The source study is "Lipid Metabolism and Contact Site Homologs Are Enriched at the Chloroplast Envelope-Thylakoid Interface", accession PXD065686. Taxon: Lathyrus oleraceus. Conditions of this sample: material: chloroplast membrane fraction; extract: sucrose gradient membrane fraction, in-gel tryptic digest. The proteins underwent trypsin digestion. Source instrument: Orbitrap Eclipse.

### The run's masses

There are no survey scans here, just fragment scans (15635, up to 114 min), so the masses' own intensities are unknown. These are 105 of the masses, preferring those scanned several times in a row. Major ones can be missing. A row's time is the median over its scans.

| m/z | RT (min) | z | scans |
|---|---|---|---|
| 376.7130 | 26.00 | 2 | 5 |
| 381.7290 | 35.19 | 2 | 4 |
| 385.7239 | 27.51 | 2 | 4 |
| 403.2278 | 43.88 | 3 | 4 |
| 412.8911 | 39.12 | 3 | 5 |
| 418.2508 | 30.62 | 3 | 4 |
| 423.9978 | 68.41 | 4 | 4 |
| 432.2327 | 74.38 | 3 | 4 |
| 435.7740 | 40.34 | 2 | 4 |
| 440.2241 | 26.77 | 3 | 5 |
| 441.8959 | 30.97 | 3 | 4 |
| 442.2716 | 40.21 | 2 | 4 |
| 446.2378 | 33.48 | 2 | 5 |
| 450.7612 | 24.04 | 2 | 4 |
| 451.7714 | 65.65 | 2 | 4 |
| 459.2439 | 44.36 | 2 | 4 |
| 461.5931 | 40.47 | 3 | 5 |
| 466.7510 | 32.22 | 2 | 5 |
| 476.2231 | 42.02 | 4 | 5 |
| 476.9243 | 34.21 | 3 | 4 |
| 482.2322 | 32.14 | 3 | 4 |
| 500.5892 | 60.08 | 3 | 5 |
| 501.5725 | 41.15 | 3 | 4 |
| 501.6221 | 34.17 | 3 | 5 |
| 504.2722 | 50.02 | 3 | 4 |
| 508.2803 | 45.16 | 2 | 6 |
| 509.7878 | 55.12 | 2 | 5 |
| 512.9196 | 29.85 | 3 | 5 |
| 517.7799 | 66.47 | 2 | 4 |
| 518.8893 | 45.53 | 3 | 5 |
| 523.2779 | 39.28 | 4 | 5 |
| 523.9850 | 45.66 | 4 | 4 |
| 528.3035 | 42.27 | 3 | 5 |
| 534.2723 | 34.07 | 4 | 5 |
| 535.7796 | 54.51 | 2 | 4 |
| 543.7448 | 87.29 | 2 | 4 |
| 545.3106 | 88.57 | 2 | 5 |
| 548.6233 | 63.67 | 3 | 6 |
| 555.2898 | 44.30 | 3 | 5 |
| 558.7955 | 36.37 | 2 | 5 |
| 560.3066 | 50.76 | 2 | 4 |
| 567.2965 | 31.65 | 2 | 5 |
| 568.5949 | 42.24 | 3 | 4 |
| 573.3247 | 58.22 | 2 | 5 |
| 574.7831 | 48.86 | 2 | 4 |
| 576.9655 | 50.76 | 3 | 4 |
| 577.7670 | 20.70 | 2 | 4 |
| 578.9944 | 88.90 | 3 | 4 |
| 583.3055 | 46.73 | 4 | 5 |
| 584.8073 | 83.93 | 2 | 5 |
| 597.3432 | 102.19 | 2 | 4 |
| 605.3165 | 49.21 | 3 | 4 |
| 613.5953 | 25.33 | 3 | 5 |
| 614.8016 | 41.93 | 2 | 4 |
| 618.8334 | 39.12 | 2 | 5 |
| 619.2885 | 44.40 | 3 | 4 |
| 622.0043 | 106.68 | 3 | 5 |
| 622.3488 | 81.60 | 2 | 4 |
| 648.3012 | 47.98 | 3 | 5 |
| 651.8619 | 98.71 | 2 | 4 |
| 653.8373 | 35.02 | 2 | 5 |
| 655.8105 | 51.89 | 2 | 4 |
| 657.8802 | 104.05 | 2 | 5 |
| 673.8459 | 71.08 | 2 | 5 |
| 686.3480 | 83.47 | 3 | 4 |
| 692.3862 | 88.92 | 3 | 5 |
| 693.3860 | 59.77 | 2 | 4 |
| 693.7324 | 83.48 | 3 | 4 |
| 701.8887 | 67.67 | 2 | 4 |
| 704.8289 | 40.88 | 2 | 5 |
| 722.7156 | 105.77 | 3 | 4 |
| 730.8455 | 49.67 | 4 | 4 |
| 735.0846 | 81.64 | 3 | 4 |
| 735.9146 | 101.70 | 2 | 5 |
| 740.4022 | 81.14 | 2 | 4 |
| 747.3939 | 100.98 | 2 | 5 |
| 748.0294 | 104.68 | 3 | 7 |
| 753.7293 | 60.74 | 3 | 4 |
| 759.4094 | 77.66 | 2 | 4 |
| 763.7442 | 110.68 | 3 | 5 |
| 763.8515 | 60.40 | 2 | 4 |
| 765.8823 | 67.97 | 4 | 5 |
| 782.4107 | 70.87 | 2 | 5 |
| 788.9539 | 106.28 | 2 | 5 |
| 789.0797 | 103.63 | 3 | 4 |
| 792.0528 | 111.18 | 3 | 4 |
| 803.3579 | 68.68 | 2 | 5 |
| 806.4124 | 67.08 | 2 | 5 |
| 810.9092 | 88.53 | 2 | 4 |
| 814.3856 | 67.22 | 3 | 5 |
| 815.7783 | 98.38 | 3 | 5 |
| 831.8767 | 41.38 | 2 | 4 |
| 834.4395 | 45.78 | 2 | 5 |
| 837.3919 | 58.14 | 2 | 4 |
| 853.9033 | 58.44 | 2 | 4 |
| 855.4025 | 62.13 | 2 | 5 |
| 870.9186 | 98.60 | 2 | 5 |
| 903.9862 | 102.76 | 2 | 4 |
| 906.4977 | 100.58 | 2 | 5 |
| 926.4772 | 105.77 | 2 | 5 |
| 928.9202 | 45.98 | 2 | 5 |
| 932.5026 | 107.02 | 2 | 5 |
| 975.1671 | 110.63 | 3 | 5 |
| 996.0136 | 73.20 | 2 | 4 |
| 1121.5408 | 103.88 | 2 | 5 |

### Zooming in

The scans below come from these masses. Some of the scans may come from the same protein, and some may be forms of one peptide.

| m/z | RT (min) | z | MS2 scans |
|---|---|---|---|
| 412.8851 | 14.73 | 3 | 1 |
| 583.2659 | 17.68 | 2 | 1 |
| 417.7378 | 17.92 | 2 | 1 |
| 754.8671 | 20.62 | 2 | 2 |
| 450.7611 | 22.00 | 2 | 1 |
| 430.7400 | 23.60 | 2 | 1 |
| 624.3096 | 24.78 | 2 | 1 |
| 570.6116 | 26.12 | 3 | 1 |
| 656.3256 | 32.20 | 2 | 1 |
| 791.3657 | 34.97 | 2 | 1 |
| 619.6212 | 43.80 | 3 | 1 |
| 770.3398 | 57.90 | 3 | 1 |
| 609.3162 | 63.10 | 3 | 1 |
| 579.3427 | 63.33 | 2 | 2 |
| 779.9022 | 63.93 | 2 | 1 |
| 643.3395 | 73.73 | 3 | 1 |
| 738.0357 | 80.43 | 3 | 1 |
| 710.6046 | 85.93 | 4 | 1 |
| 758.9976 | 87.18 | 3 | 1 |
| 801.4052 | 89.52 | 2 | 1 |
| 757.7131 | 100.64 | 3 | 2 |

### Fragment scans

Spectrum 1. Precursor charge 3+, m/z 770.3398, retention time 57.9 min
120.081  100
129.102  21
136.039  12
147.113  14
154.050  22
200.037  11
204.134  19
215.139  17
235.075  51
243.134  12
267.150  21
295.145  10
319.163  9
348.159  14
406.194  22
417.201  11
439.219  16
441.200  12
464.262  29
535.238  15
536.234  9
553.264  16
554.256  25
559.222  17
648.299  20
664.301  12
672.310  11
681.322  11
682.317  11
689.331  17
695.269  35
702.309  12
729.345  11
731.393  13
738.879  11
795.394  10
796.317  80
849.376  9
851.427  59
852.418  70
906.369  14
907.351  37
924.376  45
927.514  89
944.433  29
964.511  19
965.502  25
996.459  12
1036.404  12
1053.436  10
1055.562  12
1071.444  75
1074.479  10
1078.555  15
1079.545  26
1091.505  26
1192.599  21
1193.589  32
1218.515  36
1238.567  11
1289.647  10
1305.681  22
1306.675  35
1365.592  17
Call: IEKDENSQFFFQTC[Carbamidomethyl]ESDGK [very high]
From: Protein TIC 214 (ycf1, A0A0F6NG81)
Labelled peaks: 120.081 is imm(F) | 796.317 is y7 | 1071.444 is y9 | 924.376 is y8 | 907.351 is y8-NH3 | 1218.515 is y10 | 695.269 is y6 | 944.433 is b8 | 1091.505 is b9 | 406.194 is y4 | 267.150 is internal FF-CO | 129.102 is y1-H2O | 204.134 is y2 | 215.139 is a2 | 1365.592 is y11 | 535.238 is y5 | 147.113 is y1 | 906.369 is y8-H2O | 243.134 is b2 | 1238.567 is b10 | 729.345 is b6 | 295.145 is internal FF | 1053.436 is b17++ | 1074.479 is b9-NH3 | 319.163 is y3
Probable co-eluting peptide: SM[Oxidation]LNNLGLQNYEK (2+, m/z 770.38): 235.075 is b2 | 348.159 is b3 | 439.219 is y3 | 553.264 is y4 | 681.322 is y5 | 689.331 is b6 | 851.427 is y7 | 964.511 is y8 | 1078.555 is y9 | 1192.599 is y10 | 1305.681 is y11

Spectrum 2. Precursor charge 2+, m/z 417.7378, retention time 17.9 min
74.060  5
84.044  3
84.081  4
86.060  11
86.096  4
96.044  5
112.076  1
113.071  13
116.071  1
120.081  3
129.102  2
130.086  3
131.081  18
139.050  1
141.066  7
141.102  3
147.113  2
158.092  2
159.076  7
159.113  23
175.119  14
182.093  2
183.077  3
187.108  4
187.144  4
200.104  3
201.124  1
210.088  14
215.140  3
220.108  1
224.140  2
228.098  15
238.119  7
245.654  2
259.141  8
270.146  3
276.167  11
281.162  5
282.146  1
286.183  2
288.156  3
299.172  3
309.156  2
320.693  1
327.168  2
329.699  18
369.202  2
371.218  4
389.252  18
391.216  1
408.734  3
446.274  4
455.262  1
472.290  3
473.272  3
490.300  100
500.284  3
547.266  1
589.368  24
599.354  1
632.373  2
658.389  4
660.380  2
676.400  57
Call: GTSVTLTR [very high]
From: Anion transporter 4 (KIW84_021909, A0A9D4YAD3)
Labelled peaks: 490.300 is y4 | 676.400 is y6 | 589.368 is y5 | 159.113 is internal SV-CO | 329.699 is y6-H2O++ | 389.252 is y3 | 131.081 is a2 | 228.098 is b3-H2O | 175.119 is y1 | 276.167 is y2 | 259.141 is y2-NH3 | 141.066 is b2-H2O | 159.076 is b2 | 74.060 is imm(T) | 86.096 is imm(L/I) | 658.389 is y6-H2O | 187.144 is internal TL-CO | 187.108 is internal SV | 473.272 is y4-NH3 | 472.290 is y4-H2O | 288.156 is internal TSV | 215.140 is internal TL | 408.734 is precursor-H2O++ | 270.146 is internal TSV-H2O | 327.168 is b4-H2O | 158.092 is y1-NH3 | 286.183 is y5-H2O++ | 245.654 is y4++ | 201.124 is internal VT

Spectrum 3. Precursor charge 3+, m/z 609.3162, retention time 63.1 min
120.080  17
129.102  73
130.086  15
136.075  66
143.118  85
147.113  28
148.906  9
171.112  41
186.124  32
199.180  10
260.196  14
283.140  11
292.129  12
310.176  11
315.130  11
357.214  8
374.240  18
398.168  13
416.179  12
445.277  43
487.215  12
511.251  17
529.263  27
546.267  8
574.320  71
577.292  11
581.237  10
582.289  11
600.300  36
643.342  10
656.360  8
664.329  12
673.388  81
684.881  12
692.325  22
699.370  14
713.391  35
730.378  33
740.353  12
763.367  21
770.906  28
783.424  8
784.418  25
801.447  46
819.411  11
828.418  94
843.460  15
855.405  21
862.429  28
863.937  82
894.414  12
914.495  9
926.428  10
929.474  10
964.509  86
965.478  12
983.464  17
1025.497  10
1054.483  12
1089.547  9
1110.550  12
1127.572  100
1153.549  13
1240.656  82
Call: VADDGKLYYQVEANIK [very high]
From: PsbP domain-containing protein 1 (KIW84_030677, A0A9D5AUA0)
Labelled peaks: 1127.572 is y9 | 828.418 is y14++ | 964.509 is y8 | 143.118 is a2 | 1240.656 is y10 | 863.937 is y15++ | 673.388 is y6 | 129.102 is y1-H2O | 574.320 is y5 | 136.075 is imm(Y) | 801.447 is y7 | 445.277 is y4 | 171.112 is b2 | 713.391 is y12++ | 186.124 is internal GK | 770.906 is y13++ | 147.113 is y1 | 862.429 is b8 | 784.418 is y7-NH3 | 374.240 is y3 | 130.086 is y1-NH3 | 699.370 is b7 | 260.196 is y2 | 1153.549 is b10 | 684.881 is y11++ | 292.129 is internal YQ | 416.179 is internal DDGK | 1110.550 is y9-NH3 | 315.130 is internal EAN | 819.411 is y14-H2O++ | 1025.497 is b9 | 357.214 is y3-NH3 | 656.360 is y6-NH3

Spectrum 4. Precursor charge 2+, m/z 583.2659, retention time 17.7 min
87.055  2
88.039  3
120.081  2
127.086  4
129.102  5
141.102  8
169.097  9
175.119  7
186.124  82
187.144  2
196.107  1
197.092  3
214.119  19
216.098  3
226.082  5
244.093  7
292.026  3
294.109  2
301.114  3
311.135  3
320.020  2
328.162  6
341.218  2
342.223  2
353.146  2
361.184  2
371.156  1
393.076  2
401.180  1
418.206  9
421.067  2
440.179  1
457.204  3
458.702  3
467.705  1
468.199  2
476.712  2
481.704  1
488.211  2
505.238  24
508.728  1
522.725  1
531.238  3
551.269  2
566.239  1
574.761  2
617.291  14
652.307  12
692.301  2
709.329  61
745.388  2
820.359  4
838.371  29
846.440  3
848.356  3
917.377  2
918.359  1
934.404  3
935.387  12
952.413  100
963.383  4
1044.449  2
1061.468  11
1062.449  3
Call: NVNEGFSGGER [very high]
From: ABC transporter I member 6 (KIW84_070608, A0A9D4VGH4)
Labelled peaks: 952.413 is y9 | 186.124 is a2 | 709.329 is y7 | 838.371 is y8 | 505.238 is y5 | 214.119 is b2 | 935.387 is y9-NH3 | 652.307 is y6 | 418.206 is y4 | 244.093 is internal NE | 175.119 is y1 | 328.162 is b3 | 226.082 is internal NE-H2O | 820.359 is y8-H2O | 216.098 is internal NE-CO | 301.114 is internal NEG | 934.404 is y9-H2O | 197.092 is b2-NH3 | 457.204 is b4 | 311.135 is b3-NH3 | 120.081 is imm(F) | 361.184 is y3 | 488.211 is y5-NH3 | 87.055 is a1 | 692.301 is y7-NH3 | 476.712 is y9++ | 468.199 is y9-NH3++ | 401.180 is y4-NH3 | 440.179 is b4-NH3 | 196.107 is b2-H2O | 467.705 is y9-H2O++

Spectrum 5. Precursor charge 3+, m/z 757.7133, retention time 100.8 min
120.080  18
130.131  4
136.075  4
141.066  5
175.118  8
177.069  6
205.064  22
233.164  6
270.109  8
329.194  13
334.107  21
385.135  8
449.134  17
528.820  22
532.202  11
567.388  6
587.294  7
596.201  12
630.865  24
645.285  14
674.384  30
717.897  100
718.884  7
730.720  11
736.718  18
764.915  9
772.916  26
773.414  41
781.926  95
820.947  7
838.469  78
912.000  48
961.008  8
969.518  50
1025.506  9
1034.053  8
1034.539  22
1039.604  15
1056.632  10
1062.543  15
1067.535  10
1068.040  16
Call: M[Oxidation]GEDFLQSSGFPFTIIRPGR [very high]
From: NAD(P)-binding domain-containing protein (KIW84_022209, A0A9D4YBX7)
Labelled peaks: 717.897 is y13++ | 781.926 is y14++ | 838.469 is y15++ | 969.518 is y17++ | 912.000 is y16++ | 773.414 is y14-NH3++ | 674.384 is y12++ | 772.916 is y14-H2O++ | 630.865 is y11++ | 205.064 is b2 | 528.820 is y9++ | 334.107 is b3 | 120.080 is imm(F) | 449.134 is b4 | 1062.543 is y19++ | 1039.604 is y9-NH3 | 645.285 is b6-CH4SO | 329.194 is y3 | 596.201 is b5 | 532.202 is b5-CH4SO | 1056.632 is y9 | 175.118 is y1 | 961.008 is y17-NH3++ | 270.109 is b3-CH4SO | 385.135 is b4-CH4SO | 177.069 is a2 | 141.066 is b2-CH4SO

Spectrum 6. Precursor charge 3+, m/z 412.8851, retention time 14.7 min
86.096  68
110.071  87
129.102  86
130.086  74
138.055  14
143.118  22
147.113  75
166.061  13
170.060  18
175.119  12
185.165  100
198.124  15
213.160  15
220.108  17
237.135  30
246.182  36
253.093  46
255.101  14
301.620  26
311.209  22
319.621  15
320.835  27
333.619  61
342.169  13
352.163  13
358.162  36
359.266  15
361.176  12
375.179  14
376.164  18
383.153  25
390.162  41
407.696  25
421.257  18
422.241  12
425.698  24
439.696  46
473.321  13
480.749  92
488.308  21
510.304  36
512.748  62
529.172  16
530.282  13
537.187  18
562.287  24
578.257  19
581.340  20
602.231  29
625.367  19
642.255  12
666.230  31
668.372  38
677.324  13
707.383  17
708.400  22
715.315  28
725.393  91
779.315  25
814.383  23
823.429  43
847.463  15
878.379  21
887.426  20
Call: IVHDM[Oxidation]HELVK [very high]
From: monogalactosyldiacylglycerol synthase (KIW84_060695, A0A9D4W2X5)
Labelled peaks: 185.165 is a2 | 480.749 is y8-CH4SO++ | 110.071 is imm(H) | 129.102 is y1-H2O | 147.113 is y1 | 130.086 is y1-NH3 | 86.096 is imm(L/I) | 512.748 is y8++ | 439.696 is b7++ | 823.429 is y7-CH4SO | 246.182 is y2 | 562.287 is y9++ | 814.383 is b7-CH4SO | 708.400 is y6-CH4SO | 878.379 is b7 | 488.308 is y4 | 887.426 is y7 | 625.367 is y5 | 537.187 is internal HDM[Oxidation]H | 529.172 is internal DM[Oxidation]HE | 213.160 is b2 | 359.266 is y3 | 530.282 is y9-CH4SO++ | 352.163 is internal VHD | 342.169 is y8+++

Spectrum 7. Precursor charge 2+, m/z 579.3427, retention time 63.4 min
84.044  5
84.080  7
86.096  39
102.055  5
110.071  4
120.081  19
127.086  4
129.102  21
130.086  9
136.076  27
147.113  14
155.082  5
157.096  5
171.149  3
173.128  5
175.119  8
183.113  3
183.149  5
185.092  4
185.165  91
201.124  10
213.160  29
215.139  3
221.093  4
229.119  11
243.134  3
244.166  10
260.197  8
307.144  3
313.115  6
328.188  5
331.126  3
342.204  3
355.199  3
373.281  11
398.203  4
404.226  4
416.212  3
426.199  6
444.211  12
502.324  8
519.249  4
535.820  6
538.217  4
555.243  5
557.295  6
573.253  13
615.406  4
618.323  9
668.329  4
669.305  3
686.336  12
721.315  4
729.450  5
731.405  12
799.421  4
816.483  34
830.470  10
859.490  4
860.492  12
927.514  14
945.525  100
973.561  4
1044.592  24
Call: IVESNLEILK [very high]
From: ABC transporter I member 6 (KIW84_070608, A0A9D4VGH4)
Labelled peaks: 945.525 is y8 | 185.165 is a2 | 86.096 is imm(L/I) | 816.483 is y7 | 213.160 is b2 | 1044.592 is y9 | 129.102 is y1-H2O | 927.514 is y8-H2O | 147.113 is y1 | 444.211 is internal ESNL | 373.281 is y3 | 130.086 is y1-NH3 | 260.197 is y2 | 502.324 is y4 | 84.080 is imm(K-NH3) | 313.115 is internal ESN-H2O | 84.044 is imm(E-H2O) | 729.450 is y6 | 102.055 is imm(E) | 615.406 is y5 | 215.139 is internal LE-CO | 331.126 is internal ESN | 243.134 is internal LE | 342.204 is b3
Probable co-eluting peptide: IDVVIVDTAGR (2+, m/z 579.33): 175.119 is y1 | 229.119 is b2 | 328.188 is b3 | 404.226 is y4 | 519.249 is y5 | 618.323 is y6 | 731.405 is y7 | 830.470 is y8

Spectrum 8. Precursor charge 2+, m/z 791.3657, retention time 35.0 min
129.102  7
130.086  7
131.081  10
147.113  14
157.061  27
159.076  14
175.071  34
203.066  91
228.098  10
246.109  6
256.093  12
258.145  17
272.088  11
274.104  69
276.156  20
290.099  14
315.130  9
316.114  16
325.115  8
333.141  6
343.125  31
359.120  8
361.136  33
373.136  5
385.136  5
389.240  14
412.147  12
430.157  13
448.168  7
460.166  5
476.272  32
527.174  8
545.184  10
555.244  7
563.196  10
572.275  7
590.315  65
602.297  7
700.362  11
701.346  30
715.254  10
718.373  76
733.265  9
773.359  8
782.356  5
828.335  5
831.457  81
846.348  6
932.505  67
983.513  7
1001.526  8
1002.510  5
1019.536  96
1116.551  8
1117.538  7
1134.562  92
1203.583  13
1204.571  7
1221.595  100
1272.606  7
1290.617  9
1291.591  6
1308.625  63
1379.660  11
Call: SDASSDSTLQNSLEK [very high]
From: Lipoyl-binding domain-containing protein (KIW84_053832, A0A9D5ADS7)
Labelled peaks: 1221.595 is y11 | 1019.536 is y9 | 1134.562 is y10 | 203.066 is b2 | 831.457 is y7 | 718.373 is y6 | 274.104 is b3 | 932.505 is y8 | 590.315 is y5 | 1308.625 is y12 | 175.071 is a2 | 361.136 is b4 | 476.272 is y4 | 343.125 is b4-H2O | 701.346 is y6-NH3 | 276.156 is y2 | 258.145 is y2-H2O | 159.076 is internal AS | 147.113 is y1 | 389.240 is y3 | 290.099 is internal SSD | 1203.583 is y11-H2O | 430.157 is b5-H2O | 256.093 is b3-H2O | 700.362 is y6-H2O | 272.088 is internal SSD-H2O | 1379.660 is y13 | 545.184 is b6-H2O | 131.081 is internal AS-CO | 563.196 is b6 | 733.265 is b8-H2O | 1290.617 is y12-H2O | 1001.526 is y9-H2O | 1116.551 is y10-H2O | 129.102 is y1-H2O | 130.086 is y1-NH3 | 602.297 is y11-H2O++ | 1204.571 is y11-NH3 | 1117.538 is y10-NH3 | 448.168 is b5 | 333.141 is a4 | 246.109 is a3 | 846.348 is b9-H2O | 1291.591 is y12-NH3 | 1002.510 is y9-NH3 | 782.356 is precursor-H2O++

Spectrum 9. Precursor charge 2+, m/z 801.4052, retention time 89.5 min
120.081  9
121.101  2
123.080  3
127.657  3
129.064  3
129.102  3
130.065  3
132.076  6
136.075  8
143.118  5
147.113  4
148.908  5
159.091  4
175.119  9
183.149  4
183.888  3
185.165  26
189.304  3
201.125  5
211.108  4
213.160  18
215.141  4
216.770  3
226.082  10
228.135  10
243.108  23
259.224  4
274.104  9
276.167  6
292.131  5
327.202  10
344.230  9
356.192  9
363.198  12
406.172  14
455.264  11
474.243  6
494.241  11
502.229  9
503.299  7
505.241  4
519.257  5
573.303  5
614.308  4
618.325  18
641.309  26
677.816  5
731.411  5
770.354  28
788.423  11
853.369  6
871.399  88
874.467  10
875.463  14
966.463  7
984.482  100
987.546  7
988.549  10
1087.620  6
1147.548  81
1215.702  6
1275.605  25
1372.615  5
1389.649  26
Call: VLNQYLTEFMSTR [very high]
From: PsbP domain-containing protein 1 (KIW84_030677, A0A9D5AUA0)
Labelled peaks: 984.482 is y8 | 871.399 is y7 | 1147.548 is y9 | 770.354 is y6 | 185.165 is a2 | 1389.649 is y11 | 641.309 is y5 | 1275.605 is y10 | 243.108 is internal NQ | 213.160 is b2 | 618.325 is b5 | 406.172 is internal NQY | 363.198 is y3 | 494.241 is y4 | 455.264 is b4 | 228.135 is internal LN | 327.202 is b3 | 120.081 is imm(F) | 356.192 is internal LNQ | 175.119 is y1 | 136.075 is imm(Y) | 276.167 is y2 | 1372.615 is y11-NH3 | 731.411 is b6 | 519.257 is internal LNQY | 292.131 is internal QY | 215.141 is internal LT

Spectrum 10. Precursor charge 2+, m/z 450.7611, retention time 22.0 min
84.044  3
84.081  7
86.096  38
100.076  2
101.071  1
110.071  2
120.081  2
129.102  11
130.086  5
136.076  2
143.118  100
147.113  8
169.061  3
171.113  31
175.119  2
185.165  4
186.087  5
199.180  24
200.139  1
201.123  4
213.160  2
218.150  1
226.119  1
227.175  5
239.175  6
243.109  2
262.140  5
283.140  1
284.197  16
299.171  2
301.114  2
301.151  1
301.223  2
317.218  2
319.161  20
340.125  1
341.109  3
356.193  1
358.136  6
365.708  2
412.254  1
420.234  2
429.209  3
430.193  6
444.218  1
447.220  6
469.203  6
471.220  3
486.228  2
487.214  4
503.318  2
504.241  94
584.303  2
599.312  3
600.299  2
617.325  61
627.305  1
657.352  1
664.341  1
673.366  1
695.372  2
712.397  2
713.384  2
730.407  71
Call: AVLIGQGDK [very high]
From: NAD(P)-binding domain-containing protein (KIW84_022209, A0A9D4YBX7)
Labelled peaks: 143.118 is a2 | 504.241 is y5 | 730.407 is y7 | 617.325 is y6 | 86.096 is imm(L/I) | 171.113 is b2 | 199.180 is internal LI-CO | 319.161 is y3 | 284.197 is b3 | 129.102 is y1-H2O | 147.113 is y1 | 84.081 is imm(K-NH3) | 358.136 is internal GQGD | 447.220 is y4 | 430.193 is y4-NH3 | 227.175 is internal LI | 186.087 is internal GQ | 262.140 is y2 | 130.086 is y1-NH3 | 487.214 is y5-NH3 | 185.165 is internal VL-CO | 429.209 is y4-H2O | 84.044 is imm(Q-NH3) | 599.312 is y6-H2O | 712.397 is y7-H2O | 299.171 is internal IGQ | 243.109 is internal GQG | 486.228 is y5-H2O | 301.114 is internal QGD | 213.160 is internal VL | 713.384 is y7-NH3 | 600.299 is y6-NH3 | 365.708 is y7++ | 101.071 is imm(Q) | 412.254 is internal LIGQ | 356.193 is internal IGQG | 301.151 is y3-H2O

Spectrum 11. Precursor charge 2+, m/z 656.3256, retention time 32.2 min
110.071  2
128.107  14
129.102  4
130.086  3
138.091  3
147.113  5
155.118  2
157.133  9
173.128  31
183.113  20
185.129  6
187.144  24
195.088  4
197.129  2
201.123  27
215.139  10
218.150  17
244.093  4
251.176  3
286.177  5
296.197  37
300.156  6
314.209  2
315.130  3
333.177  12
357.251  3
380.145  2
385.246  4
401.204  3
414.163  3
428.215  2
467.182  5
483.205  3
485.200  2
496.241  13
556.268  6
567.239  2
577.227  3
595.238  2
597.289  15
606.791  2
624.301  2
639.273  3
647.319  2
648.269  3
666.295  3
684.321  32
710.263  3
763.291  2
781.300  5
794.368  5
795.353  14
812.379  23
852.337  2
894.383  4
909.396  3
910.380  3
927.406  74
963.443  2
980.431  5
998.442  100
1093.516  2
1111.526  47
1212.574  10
Call: VTLADQSTYDAK [very high]
From: Protease Do-like 1 (KIW84_011471, A0A9D5GUQ2)
Labelled peaks: 998.442 is y9 | 927.406 is y8 | 1111.526 is y10 | 296.197 is b3-H2O | 684.321 is y6 | 173.128 is a2 | 201.123 is b2 | 187.144 is internal TL-CO | 812.379 is y7 | 183.113 is b2-H2O | 218.150 is y2 | 597.289 is y5 | 795.353 is y7-NH3 | 496.241 is y4 | 333.177 is y3 | 1212.574 is y11 | 215.139 is internal TL | 157.133 is internal LA-CO | 185.129 is internal LA | 300.156 is internal LAD | 556.268 is y10++ | 286.177 is internal TLA | 980.431 is y9-H2O | 147.113 is y1 | 794.368 is y7-H2O | 244.093 is internal DQ | 129.102 is y1-H2O | 385.246 is b4 | 909.396 is y8-H2O | 315.130 is internal ADQ | 910.380 is y8-NH3 | 401.204 is internal TLAD | 357.251 is a4 | 130.086 is y1-NH3 | 314.209 is b3 | 197.129 is internal TL-H2O | 428.215 is internal LADQ | 1093.516 is y10-H2O | 647.319 is precursor-H2O++ | 606.791 is y11++ | 380.145 is internal TYD

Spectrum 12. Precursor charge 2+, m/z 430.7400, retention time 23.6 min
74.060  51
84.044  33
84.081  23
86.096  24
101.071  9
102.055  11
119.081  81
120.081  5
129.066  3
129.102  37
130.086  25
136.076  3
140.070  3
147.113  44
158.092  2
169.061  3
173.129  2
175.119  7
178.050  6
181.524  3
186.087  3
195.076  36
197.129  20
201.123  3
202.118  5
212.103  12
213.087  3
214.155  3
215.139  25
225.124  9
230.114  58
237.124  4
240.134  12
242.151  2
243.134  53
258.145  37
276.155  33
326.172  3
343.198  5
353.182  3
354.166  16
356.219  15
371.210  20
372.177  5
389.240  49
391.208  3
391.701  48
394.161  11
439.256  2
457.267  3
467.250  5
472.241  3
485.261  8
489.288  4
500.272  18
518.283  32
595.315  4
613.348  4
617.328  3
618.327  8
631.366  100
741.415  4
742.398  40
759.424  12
Call: TQLELEK [very high]
From: Protein TIC 214 (ycf1, A0A0F6NG81)
Labelled peaks: 631.366 is y5 | 230.114 is b2 | 243.134 is internal LE | 74.060 is a1 | 389.240 is y3 | 147.113 is y1 | 742.398 is y6-NH3 | 129.102 is y1-H2O | 258.145 is y2-H2O | 276.155 is y2 | 84.044 is imm(E-H2O) | 518.283 is y4 | 130.086 is y1-NH3 | 215.139 is internal LE-CO | 86.096 is imm(L/I) | 84.081 is imm(K-NH3) | 371.210 is y6-H2O++ | 500.272 is y4-H2O | 354.166 is internal ELE-H2O | 356.219 is internal LEL | 212.103 is b2-H2O | 759.424 is y6 | 102.055 is imm(E) | 101.071 is imm(Q) | 225.124 is internal LE-H2O | 485.261 is internal LELE | 202.118 is a2 | 372.177 is internal ELE | 343.198 is b3 | 741.415 is y6-H2O | 326.172 is b3-NH3 | 213.087 is b2-NH3 | 472.241 is b4 | 214.155 is internal QL-CO | 242.151 is internal QL

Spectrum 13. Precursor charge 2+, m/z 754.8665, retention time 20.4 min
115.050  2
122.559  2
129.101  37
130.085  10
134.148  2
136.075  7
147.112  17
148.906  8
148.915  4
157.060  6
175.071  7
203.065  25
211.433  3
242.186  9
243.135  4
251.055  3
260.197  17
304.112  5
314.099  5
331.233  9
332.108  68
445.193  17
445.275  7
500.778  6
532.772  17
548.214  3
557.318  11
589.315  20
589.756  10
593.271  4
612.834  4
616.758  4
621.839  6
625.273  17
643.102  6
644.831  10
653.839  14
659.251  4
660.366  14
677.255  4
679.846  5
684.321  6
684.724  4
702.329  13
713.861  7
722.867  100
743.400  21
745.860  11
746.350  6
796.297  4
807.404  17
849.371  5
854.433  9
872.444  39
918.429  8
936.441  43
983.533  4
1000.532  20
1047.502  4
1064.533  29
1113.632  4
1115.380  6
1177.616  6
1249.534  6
Call: SDELKEM[Oxidation]SQNALK [very high]
From: monogalactosyldiacylglycerol synthase (KIW84_060695, A0A9D4W2X5)
Labelled peaks: 722.867 is precursor-CH4SO++ | 332.108 is b3 | 936.441 is y8 | 872.444 is y8-CH4SO | 129.101 is y1-H2O | 1064.533 is y9 | 203.065 is b2 | 743.400 is y7-CH4SO | 589.315 is y10++ | 625.273 is b11++ | 260.197 is y2 | 807.404 is y7 | 445.193 is b4 | 532.772 is y9++ | 147.112 is y1 | 660.366 is y6 | 653.839 is y11++ | 702.329 is b6 | 745.860 is precursor-H2O++ | 557.318 is y10-CH4SO++ | 130.085 is y1-NH3 | 644.831 is y11-H2O++ | 589.756 is b10++ | 331.233 is y3 | 242.186 is y2-H2O | 918.429 is y8-H2O | 445.275 is y4 | 175.071 is a2 | 684.321 is b6-H2O | 746.350 is precursor-NH3++ | 1249.534 is b11 | 1177.616 is y10 | 621.839 is y11-CH4SO++ | 314.099 is b3-H2O | 304.112 is a3 | 849.371 is b7 | 1047.502 is y9-NH3 | 616.758 is b11-NH3++ | 243.135 is internal EL

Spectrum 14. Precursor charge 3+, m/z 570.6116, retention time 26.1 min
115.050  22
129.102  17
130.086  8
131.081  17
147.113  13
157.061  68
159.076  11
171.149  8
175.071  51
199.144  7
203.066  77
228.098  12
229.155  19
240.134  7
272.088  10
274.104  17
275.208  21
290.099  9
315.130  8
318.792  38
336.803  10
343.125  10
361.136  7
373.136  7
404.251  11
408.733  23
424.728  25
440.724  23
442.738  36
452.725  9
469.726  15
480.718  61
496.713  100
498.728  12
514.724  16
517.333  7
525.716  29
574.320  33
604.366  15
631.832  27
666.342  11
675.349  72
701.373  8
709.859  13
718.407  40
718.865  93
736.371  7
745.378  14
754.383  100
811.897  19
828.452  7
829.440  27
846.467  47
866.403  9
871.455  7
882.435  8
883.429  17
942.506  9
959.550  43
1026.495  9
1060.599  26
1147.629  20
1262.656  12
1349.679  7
Relative to scan 8, this peptide measures about 128.10 Da heavier. Shared peaks include that scan's b2, b3, b4 and y1. Shifted by that mass: scan 8's y2 to 404.251 (y3 here), y3 to 517.333 (y4 here), y4 to 604.366 (y5 here), y5 to 718.407 (y6 here), y6 to 846.467 (y7 here).
Call: SDASSDSTLQNSLEKK [very high]
From: Lipoyl-binding domain-containing protein (KIW84_053832, A0A9D5ADS7)
Labelled peaks: 754.383 is y14++ | 718.865 is y13++ | 203.066 is b2 | 675.349 is y12++ | 175.071 is a2 | 846.467 is y7 | 959.550 is y8 | 718.407 is y6 | 574.320 is y10++ | 631.832 is y11++ | 829.440 is y7-NH3 | 1060.599 is y9 | 275.208 is y2 | 1147.629 is y10 | 811.897 is y15++ | 129.102 is y1-H2O | 131.081 is internal AS-CO | 274.104 is b3 | 604.366 is y5 | 745.378 is y14-H2O++ | 709.859 is y13-H2O++ | 147.113 is y1 | 1262.656 is y11 | 159.076 is internal AS | 404.251 is y3 | 666.342 is y12-H2O++ | 343.125 is b4-H2O | 272.088 is internal SSD-H2O | 290.099 is internal SSD | 130.086 is y1-NH3 | 517.333 is y4 | 1349.679 is y12 | 361.136 is b4 | 828.452 is y7-H2O

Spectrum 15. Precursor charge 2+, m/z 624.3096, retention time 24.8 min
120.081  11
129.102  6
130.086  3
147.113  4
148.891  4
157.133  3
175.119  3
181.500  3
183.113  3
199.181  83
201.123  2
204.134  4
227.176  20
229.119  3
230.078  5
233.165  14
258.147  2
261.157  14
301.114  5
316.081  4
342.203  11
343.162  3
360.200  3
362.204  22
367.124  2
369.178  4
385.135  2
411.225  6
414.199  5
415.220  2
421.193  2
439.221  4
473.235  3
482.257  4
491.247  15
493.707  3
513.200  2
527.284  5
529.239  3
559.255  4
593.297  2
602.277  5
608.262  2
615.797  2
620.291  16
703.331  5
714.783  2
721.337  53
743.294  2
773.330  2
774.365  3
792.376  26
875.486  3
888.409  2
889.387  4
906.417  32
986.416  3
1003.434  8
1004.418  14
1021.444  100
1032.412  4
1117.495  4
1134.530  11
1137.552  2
Call: LLDNATEETGGK [very high]
From: Isocitrate lyase (KIW84_036284, A0A9D4Y552)
Labelled peaks: 1021.444 is y10 | 199.181 is a2 | 721.337 is y7 | 906.417 is y9 | 792.376 is y8 | 362.204 is y4 | 227.176 is b2 | 620.291 is y6 | 491.247 is y5 | 261.157 is y3 | 1004.418 is y10-NH3 | 1134.530 is y11 | 342.203 is b3 | 1003.434 is y10-H2O | 129.102 is y1-H2O | 230.078 is internal DN | 527.284 is b5 | 301.114 is internal DNA | 414.199 is internal LDNA | 602.277 is y6-H2O | 703.331 is y7-H2O | 1117.495 is y11-NH3 | 889.387 is y9-NH3 | 204.134 is y2 | 439.221 is b4-NH3 | 559.255 is y11-NH3++ | 147.113 is y1 | 343.162 is internal LDN | 473.235 is y5-H2O | 229.119 is internal LD | 774.365 is y8-H2O | 130.086 is y1-NH3 | 201.123 is internal LD-CO | 888.409 is y9-H2O | 615.797 is precursor-NH3++

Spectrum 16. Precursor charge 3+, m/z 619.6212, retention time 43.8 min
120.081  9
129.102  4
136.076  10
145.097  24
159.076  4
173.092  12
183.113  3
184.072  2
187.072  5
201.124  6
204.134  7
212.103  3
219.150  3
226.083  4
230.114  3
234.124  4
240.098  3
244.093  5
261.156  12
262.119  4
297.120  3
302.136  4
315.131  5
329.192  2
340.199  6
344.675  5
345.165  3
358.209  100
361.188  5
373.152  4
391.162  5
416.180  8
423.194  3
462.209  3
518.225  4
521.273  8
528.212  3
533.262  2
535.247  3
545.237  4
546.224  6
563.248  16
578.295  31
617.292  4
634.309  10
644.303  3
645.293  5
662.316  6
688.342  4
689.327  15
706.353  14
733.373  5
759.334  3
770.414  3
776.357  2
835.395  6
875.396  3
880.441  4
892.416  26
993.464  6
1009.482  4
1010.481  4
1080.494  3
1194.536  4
Call: no peptide assigned
A peptide near this m/z would explain some peaks: TAENFVNSTGEQGYPGGK (3+, m/z 619.29): 173.092 is b2 | 204.134 is y2 | 261.156 is y3 | 302.136 is b3 | 358.209 is y4 | 416.180 is b4 | 521.273 is y5 | 563.248 is b5 | 578.295 is y6 | 662.316 is b6 | 706.353 is y7 | 776.357 is b7 | 835.395 is y8 | 892.416 is y9 | 993.464 is y10 | 1080.494 is y11 | 1194.536 is y12

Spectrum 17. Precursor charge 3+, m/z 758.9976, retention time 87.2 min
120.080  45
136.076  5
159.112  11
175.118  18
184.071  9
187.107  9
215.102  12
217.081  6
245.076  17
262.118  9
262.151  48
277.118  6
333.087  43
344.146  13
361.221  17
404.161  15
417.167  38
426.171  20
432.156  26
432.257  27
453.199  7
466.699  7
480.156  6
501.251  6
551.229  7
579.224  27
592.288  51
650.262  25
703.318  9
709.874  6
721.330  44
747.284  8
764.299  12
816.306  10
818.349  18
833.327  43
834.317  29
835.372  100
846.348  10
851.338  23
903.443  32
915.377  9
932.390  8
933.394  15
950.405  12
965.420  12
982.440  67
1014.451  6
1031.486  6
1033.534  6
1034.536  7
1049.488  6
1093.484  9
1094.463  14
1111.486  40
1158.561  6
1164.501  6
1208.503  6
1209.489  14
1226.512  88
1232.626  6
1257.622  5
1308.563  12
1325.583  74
Call: C[Carbamidomethyl]GDVFANSVVDEFNEC[Carbamidomethyl]AVSR [very high]
From: Violaxanthin de-epoxidase (KIW84_030223, A0A9D4XP18)
Labelled peaks: 835.372 is y7 | 1226.512 is y10 | 1325.583 is y11 | 982.440 is y8 | 592.288 is y5 | 262.151 is y2 | 120.080 is imm(F) | 721.330 is y6 | 333.087 is b3 | 833.327 is b8-H2O | 1111.486 is y9 | 834.317 is b8-NH3 | 432.257 is y4 | 579.224 is b5 | 432.156 is b4 | 650.262 is b6 | 851.338 is b8 | 175.118 is y1 | 818.349 is y7-NH3 | 361.221 is y3 | 245.076 is internal DE | 404.161 is a4 | 1209.489 is y10-NH3 | 1094.463 is y9-NH3 | 344.146 is internal VDE | 965.420 is y8-NH3 | 215.102 is internal DV | 1308.563 is y11-NH3 | 950.405 is b9 | 764.299 is b7 | 159.112 is internal SV-CO | 1093.484 is y9-H2O | 187.107 is internal SV | 703.318 is y6-H2O | 262.118 is internal FN | 932.390 is b9-H2O | 747.284 is b7-NH3 | 551.229 is a5 | 217.081 is internal DE-CO | 1164.501 is b11 | 1208.503 is y10-H2O | 277.118 is internal EF

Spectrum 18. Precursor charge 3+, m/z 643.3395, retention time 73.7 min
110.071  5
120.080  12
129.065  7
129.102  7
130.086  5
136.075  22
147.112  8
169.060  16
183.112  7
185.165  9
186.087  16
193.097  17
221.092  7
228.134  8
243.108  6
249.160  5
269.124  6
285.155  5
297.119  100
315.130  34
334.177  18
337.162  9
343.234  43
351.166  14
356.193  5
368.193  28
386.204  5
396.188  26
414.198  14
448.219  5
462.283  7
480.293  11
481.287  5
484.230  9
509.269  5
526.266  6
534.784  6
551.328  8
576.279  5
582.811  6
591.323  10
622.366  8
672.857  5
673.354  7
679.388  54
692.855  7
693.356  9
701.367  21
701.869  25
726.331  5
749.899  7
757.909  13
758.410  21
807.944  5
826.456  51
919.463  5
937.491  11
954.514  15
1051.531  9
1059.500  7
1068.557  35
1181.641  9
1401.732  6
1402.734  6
Call: EGQVIGYLNQFGAAHPVK [very high]
From: Lipoyl-binding domain-containing protein (KIW84_053832, A0A9D5ADS7)
Labelled peaks: 297.119 is b3-H2O | 679.388 is y7 | 826.456 is y8 | 343.234 is y3 | 1068.557 is y10 | 315.130 is b3 | 396.188 is b4-H2O | 701.869 is y13++ isotope | 136.075 is imm(Y) | 758.410 is y14++ isotope | 701.367 is y13++ | 334.177 is internal IGY | 193.097 is internal GY-CO | 186.087 is internal GQ | 169.060 is b2-H2O | 954.514 is y9 | 414.198 is b4 | 757.909 is y14++ | 120.080 is imm(F) | 937.491 is y9-NH3 | 480.293 is y4 | 591.323 is y11++ | 1181.641 is y11 | 337.162 is internal GAAH | 693.356 is y13-NH3++ isotope | 1051.531 is y10-NH3 | 147.112 is y1 | 551.328 is y5 | 228.134 is internal QV | 622.366 is y6 | 692.855 is y13-NH3++ | 462.283 is y4-H2O | 129.102 is y1-H2O | 221.092 is internal GY | 129.065 is internal GA | 673.354 is y12++ isotope | 243.108 is internal NQ | 526.266 is y10-NH3++ | 1402.734 is y13 isotope | 534.784 is y10++ | 1401.732 is y13 | 582.811 is y11-NH3++ | 448.219 is internal GYLN | 285.155 is internal GQV | 110.071 is imm(H) | 509.269 is b5-H2O | 386.204 is a4 | 356.193 is internal LNQ | 130.086 is y1-NH3 | 672.857 is y12++

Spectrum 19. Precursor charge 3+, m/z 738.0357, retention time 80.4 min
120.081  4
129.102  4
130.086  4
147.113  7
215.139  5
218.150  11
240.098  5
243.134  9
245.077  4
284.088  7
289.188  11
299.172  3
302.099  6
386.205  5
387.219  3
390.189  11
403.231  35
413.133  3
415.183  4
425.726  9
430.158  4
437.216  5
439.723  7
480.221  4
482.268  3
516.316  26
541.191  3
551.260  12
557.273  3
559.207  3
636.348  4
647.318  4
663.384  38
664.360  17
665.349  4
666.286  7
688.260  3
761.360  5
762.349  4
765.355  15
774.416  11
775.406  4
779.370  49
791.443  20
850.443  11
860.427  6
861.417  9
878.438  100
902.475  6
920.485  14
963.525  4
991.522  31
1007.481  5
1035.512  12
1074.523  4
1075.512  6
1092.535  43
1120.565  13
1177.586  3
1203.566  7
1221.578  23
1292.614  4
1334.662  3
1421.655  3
Call: unknown
A peptide near this m/z would explain some peaks: LGEHNIDVLEGNEQFINAAK (3+, m/z 737.71): 147.113 is y1 | 218.150 is y2 | 289.188 is y3 | 403.231 is y4 | 437.216 is b4 | 516.316 is y5 | 551.260 is b5 | 663.384 is y6 | 779.370 is b7 | 791.443 is y7 | 878.438 is b8 | 920.485 is y8 | 991.522 is b9 | 1120.565 is b10 | 1177.586 is b11

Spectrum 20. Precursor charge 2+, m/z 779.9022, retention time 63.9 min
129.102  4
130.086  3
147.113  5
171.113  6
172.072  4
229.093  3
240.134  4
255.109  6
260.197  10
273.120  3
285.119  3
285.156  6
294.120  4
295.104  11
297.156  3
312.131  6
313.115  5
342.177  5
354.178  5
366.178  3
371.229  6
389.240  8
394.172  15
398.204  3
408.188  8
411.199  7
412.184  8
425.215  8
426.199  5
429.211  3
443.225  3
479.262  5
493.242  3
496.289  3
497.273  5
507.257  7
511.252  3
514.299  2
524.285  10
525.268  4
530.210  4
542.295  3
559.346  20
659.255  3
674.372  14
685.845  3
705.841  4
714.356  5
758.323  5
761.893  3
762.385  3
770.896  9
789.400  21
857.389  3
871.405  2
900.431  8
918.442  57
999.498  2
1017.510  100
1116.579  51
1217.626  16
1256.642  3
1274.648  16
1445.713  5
Call: IGNGTVVEDDGLELK [very high]
From: monogalactosyldiacylglycerol synthase (KIW84_060695, A0A9D4W2X5)
Labelled peaks: 1017.510 is y9 | 918.442 is y8 | 1116.579 is y10 | 789.400 is y7 | 559.346 is y5 | 1274.648 is y12 | 1217.626 is y11 | 674.372 is y6 | 260.197 is y2 | 524.285 is b6-H2O | 770.896 is precursor-H2O++ | 900.431 is y8-H2O | 425.215 is b5-H2O | 389.240 is y3 | 371.229 is y3-H2O | 285.156 is b3 | 255.109 is internal NGT-H2O | 171.113 is b2 | 1445.713 is y14 | 426.199 is b5-NH3 | 147.113 is y1 | 714.356 is y14-H2O++ | 342.177 is b4 | 525.268 is b6-NH3 | 172.072 is internal GN | 129.102 is y1-H2O | 273.120 is internal NGT | 1256.642 is y12-H2O | 542.295 is b6 | 685.845 is y13-H2O++ | 130.086 is y1-NH3 | 443.225 is b5 | 229.093 is internal GNG | 514.299 is a6 | 999.498 is y9-H2O

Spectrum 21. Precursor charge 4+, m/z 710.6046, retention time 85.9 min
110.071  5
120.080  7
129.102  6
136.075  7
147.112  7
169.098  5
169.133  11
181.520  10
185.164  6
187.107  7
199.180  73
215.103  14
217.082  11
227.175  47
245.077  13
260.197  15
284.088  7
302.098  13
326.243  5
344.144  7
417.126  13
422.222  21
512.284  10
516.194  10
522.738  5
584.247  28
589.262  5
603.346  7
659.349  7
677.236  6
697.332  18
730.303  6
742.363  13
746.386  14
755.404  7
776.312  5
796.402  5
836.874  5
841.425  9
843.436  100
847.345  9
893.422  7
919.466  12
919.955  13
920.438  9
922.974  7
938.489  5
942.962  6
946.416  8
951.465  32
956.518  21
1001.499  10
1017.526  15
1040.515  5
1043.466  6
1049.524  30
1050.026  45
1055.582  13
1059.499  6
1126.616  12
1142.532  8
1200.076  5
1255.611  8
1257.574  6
Call: LLVDEGDPVGYGDHM[Oxidation]VAVLPSFHDIK [very high]
From: Lipoyl-binding domain-containing protein (KIW84_053832, A0A9D5ADS7)
Labelled peaks: 843.436 is y7 | 199.180 is a2 | 227.175 is b2 | 1050.026 is y19++ isotope | 951.465 is y17++ | 1049.524 is y19++ | 584.247 is internal PSFHD | 422.222 is y7++ | 956.518 is y8 | 697.332 is internal PSFHDI | 260.197 is y2 | 1017.526 is y19-CH4SO++ | 215.103 is internal VD | 746.386 is y6 | 245.077 is internal DE | 1055.582 is y9 | 302.098 is internal DEG | 417.126 is internal DEGD | 742.363 is b7 | 1126.616 is y10 | 919.466 is y17-CH4SO++ | 217.082 is internal DE-CO | 512.284 is y4 | 841.425 is y15++ | 344.144 is internal VDE | 136.075 is imm(Y) | 147.112 is y1 | 120.080 is imm(F) | 755.404 is y13++ | 659.349 is y5 | 284.088 is internal DEG-H2O | 187.107 is internal VD-CO | 1257.574 is y23++ | 129.102 is y1-H2O | 942.962 is y17-NH3++ | 1200.076 is y22++ | 110.071 is imm(H) | 589.262 is internal PVGYGD | 1040.515 is y19-H2O++ | 938.489 is b9 | 326.243 is b3

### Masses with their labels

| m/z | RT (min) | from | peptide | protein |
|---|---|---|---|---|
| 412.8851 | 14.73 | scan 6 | IVHDM[Oxidation]HELVK | monogalactosyldiacylglycerol synthase (A0A9D4W2X5) |
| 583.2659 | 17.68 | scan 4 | NVNEGFSGGER | ABC transporter I member 6 (A0A9D4VGH4) |
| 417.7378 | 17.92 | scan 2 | GTSVTLTR | Anion transporter 4 (A0A9D4YAD3) |
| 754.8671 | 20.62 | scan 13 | SDELKEM[Oxidation]SQNALK | monogalactosyldiacylglycerol synthase (A0A9D4W2X5) |
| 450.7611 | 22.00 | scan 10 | AVLIGQGDK | NAD(P)-binding domain-containing protein (A0A9D4YBX7) |
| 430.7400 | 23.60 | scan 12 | TQLELEK | ycf1 |
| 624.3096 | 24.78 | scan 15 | LLDNATEETGGK | Isocitrate lyase (A0A9D4Y552) |
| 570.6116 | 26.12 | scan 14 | SDASSDSTLQNSLEKK | Lipoyl-binding domain-containing protein (A0A9D5ADS7) |
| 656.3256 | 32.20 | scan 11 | VTLADQSTYDAK | Protease Do-like 1 (A0A9D5GUQ2) |
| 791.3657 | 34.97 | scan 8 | SDASSDSTLQNSLEK | Lipoyl-binding domain-containing protein (A0A9D5ADS7) |
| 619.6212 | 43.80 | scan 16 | not assigned | - |
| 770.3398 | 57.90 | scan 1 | IEKDENSQFFFQTC[Carbamidomethyl]ESDGK | ycf1 |
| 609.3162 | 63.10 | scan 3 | VADDGKLYYQVEANIK | PsbP domain-containing protein 1 (A0A9D5AUA0) |
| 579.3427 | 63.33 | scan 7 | IVESNLEILK | ABC transporter I member 6 (A0A9D4VGH4) |
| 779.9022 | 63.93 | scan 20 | IGNGTVVEDDGLELK | monogalactosyldiacylglycerol synthase (A0A9D4W2X5) |
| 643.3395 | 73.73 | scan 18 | EGQVIGYLNQFGAAHPVK | Lipoyl-binding domain-containing protein (A0A9D5ADS7) |
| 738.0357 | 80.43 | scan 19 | not assigned | - |
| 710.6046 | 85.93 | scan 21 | LLVDEGDPVGYGDHM[Oxidation]VAVLPSFHDIK | Lipoyl-binding domain-containing protein (A0A9D5ADS7) |
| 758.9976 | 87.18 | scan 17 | C[Carbamidomethyl]GDVFANSVVDEFNEC[Carbamidomethyl]AVSR | Violaxanthin de-epoxidase (A0A9D4XP18) |
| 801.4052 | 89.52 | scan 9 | VLNQYLTEFMSTR | PsbP domain-containing protein 1 (A0A9D5AUA0) |
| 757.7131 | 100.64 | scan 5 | M[Oxidation]GEDFLQSSGFPFTIIRPGR | NAD(P)-binding domain-containing protein (A0A9D4YBX7) |

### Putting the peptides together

- Scans 1 and 12: 2 peptides of Protein TIC 214 (ycf1, A0A0F6NG81). These scans cover residues 348-366 and 1439-1445 of its 1720 residues.
- Scans 3 and 9: 2 peptides of PsbP domain-containing protein 1 (KIW84_030677, A0A9D5AUA0). These scans cover residues 138-150 and 166-181 of its 250 residues.
- Scans 4 and 7: 2 peptides of ABC transporter I member 6 (KIW84_070608, A0A9D4VGH4). These scans cover residues 53-62 and 185-195 of its 292 residues.
- Scans 5 and 10: 2 peptides of NAD(P)-binding domain-containing protein (KIW84_022209, A0A9D4YBX7). These scans cover residues 222-241 and 265-273 of its 328 residues.
- Scans 6, 13 and 20: 3 peptides of monogalactosyldiacylglycerol synthase (KIW84_060695, A0A9D4W2X5). These scans cover residues 122-136, 490-502 and 512-521 of its 533 residues.
- Scans 8, 14, 18 and 21: 4 peptides of Lipoyl-binding domain-containing protein (KIW84_053832, A0A9D5ADS7). These scans cover residues 89-104, 248-265 and 275-300 of its 300 residues.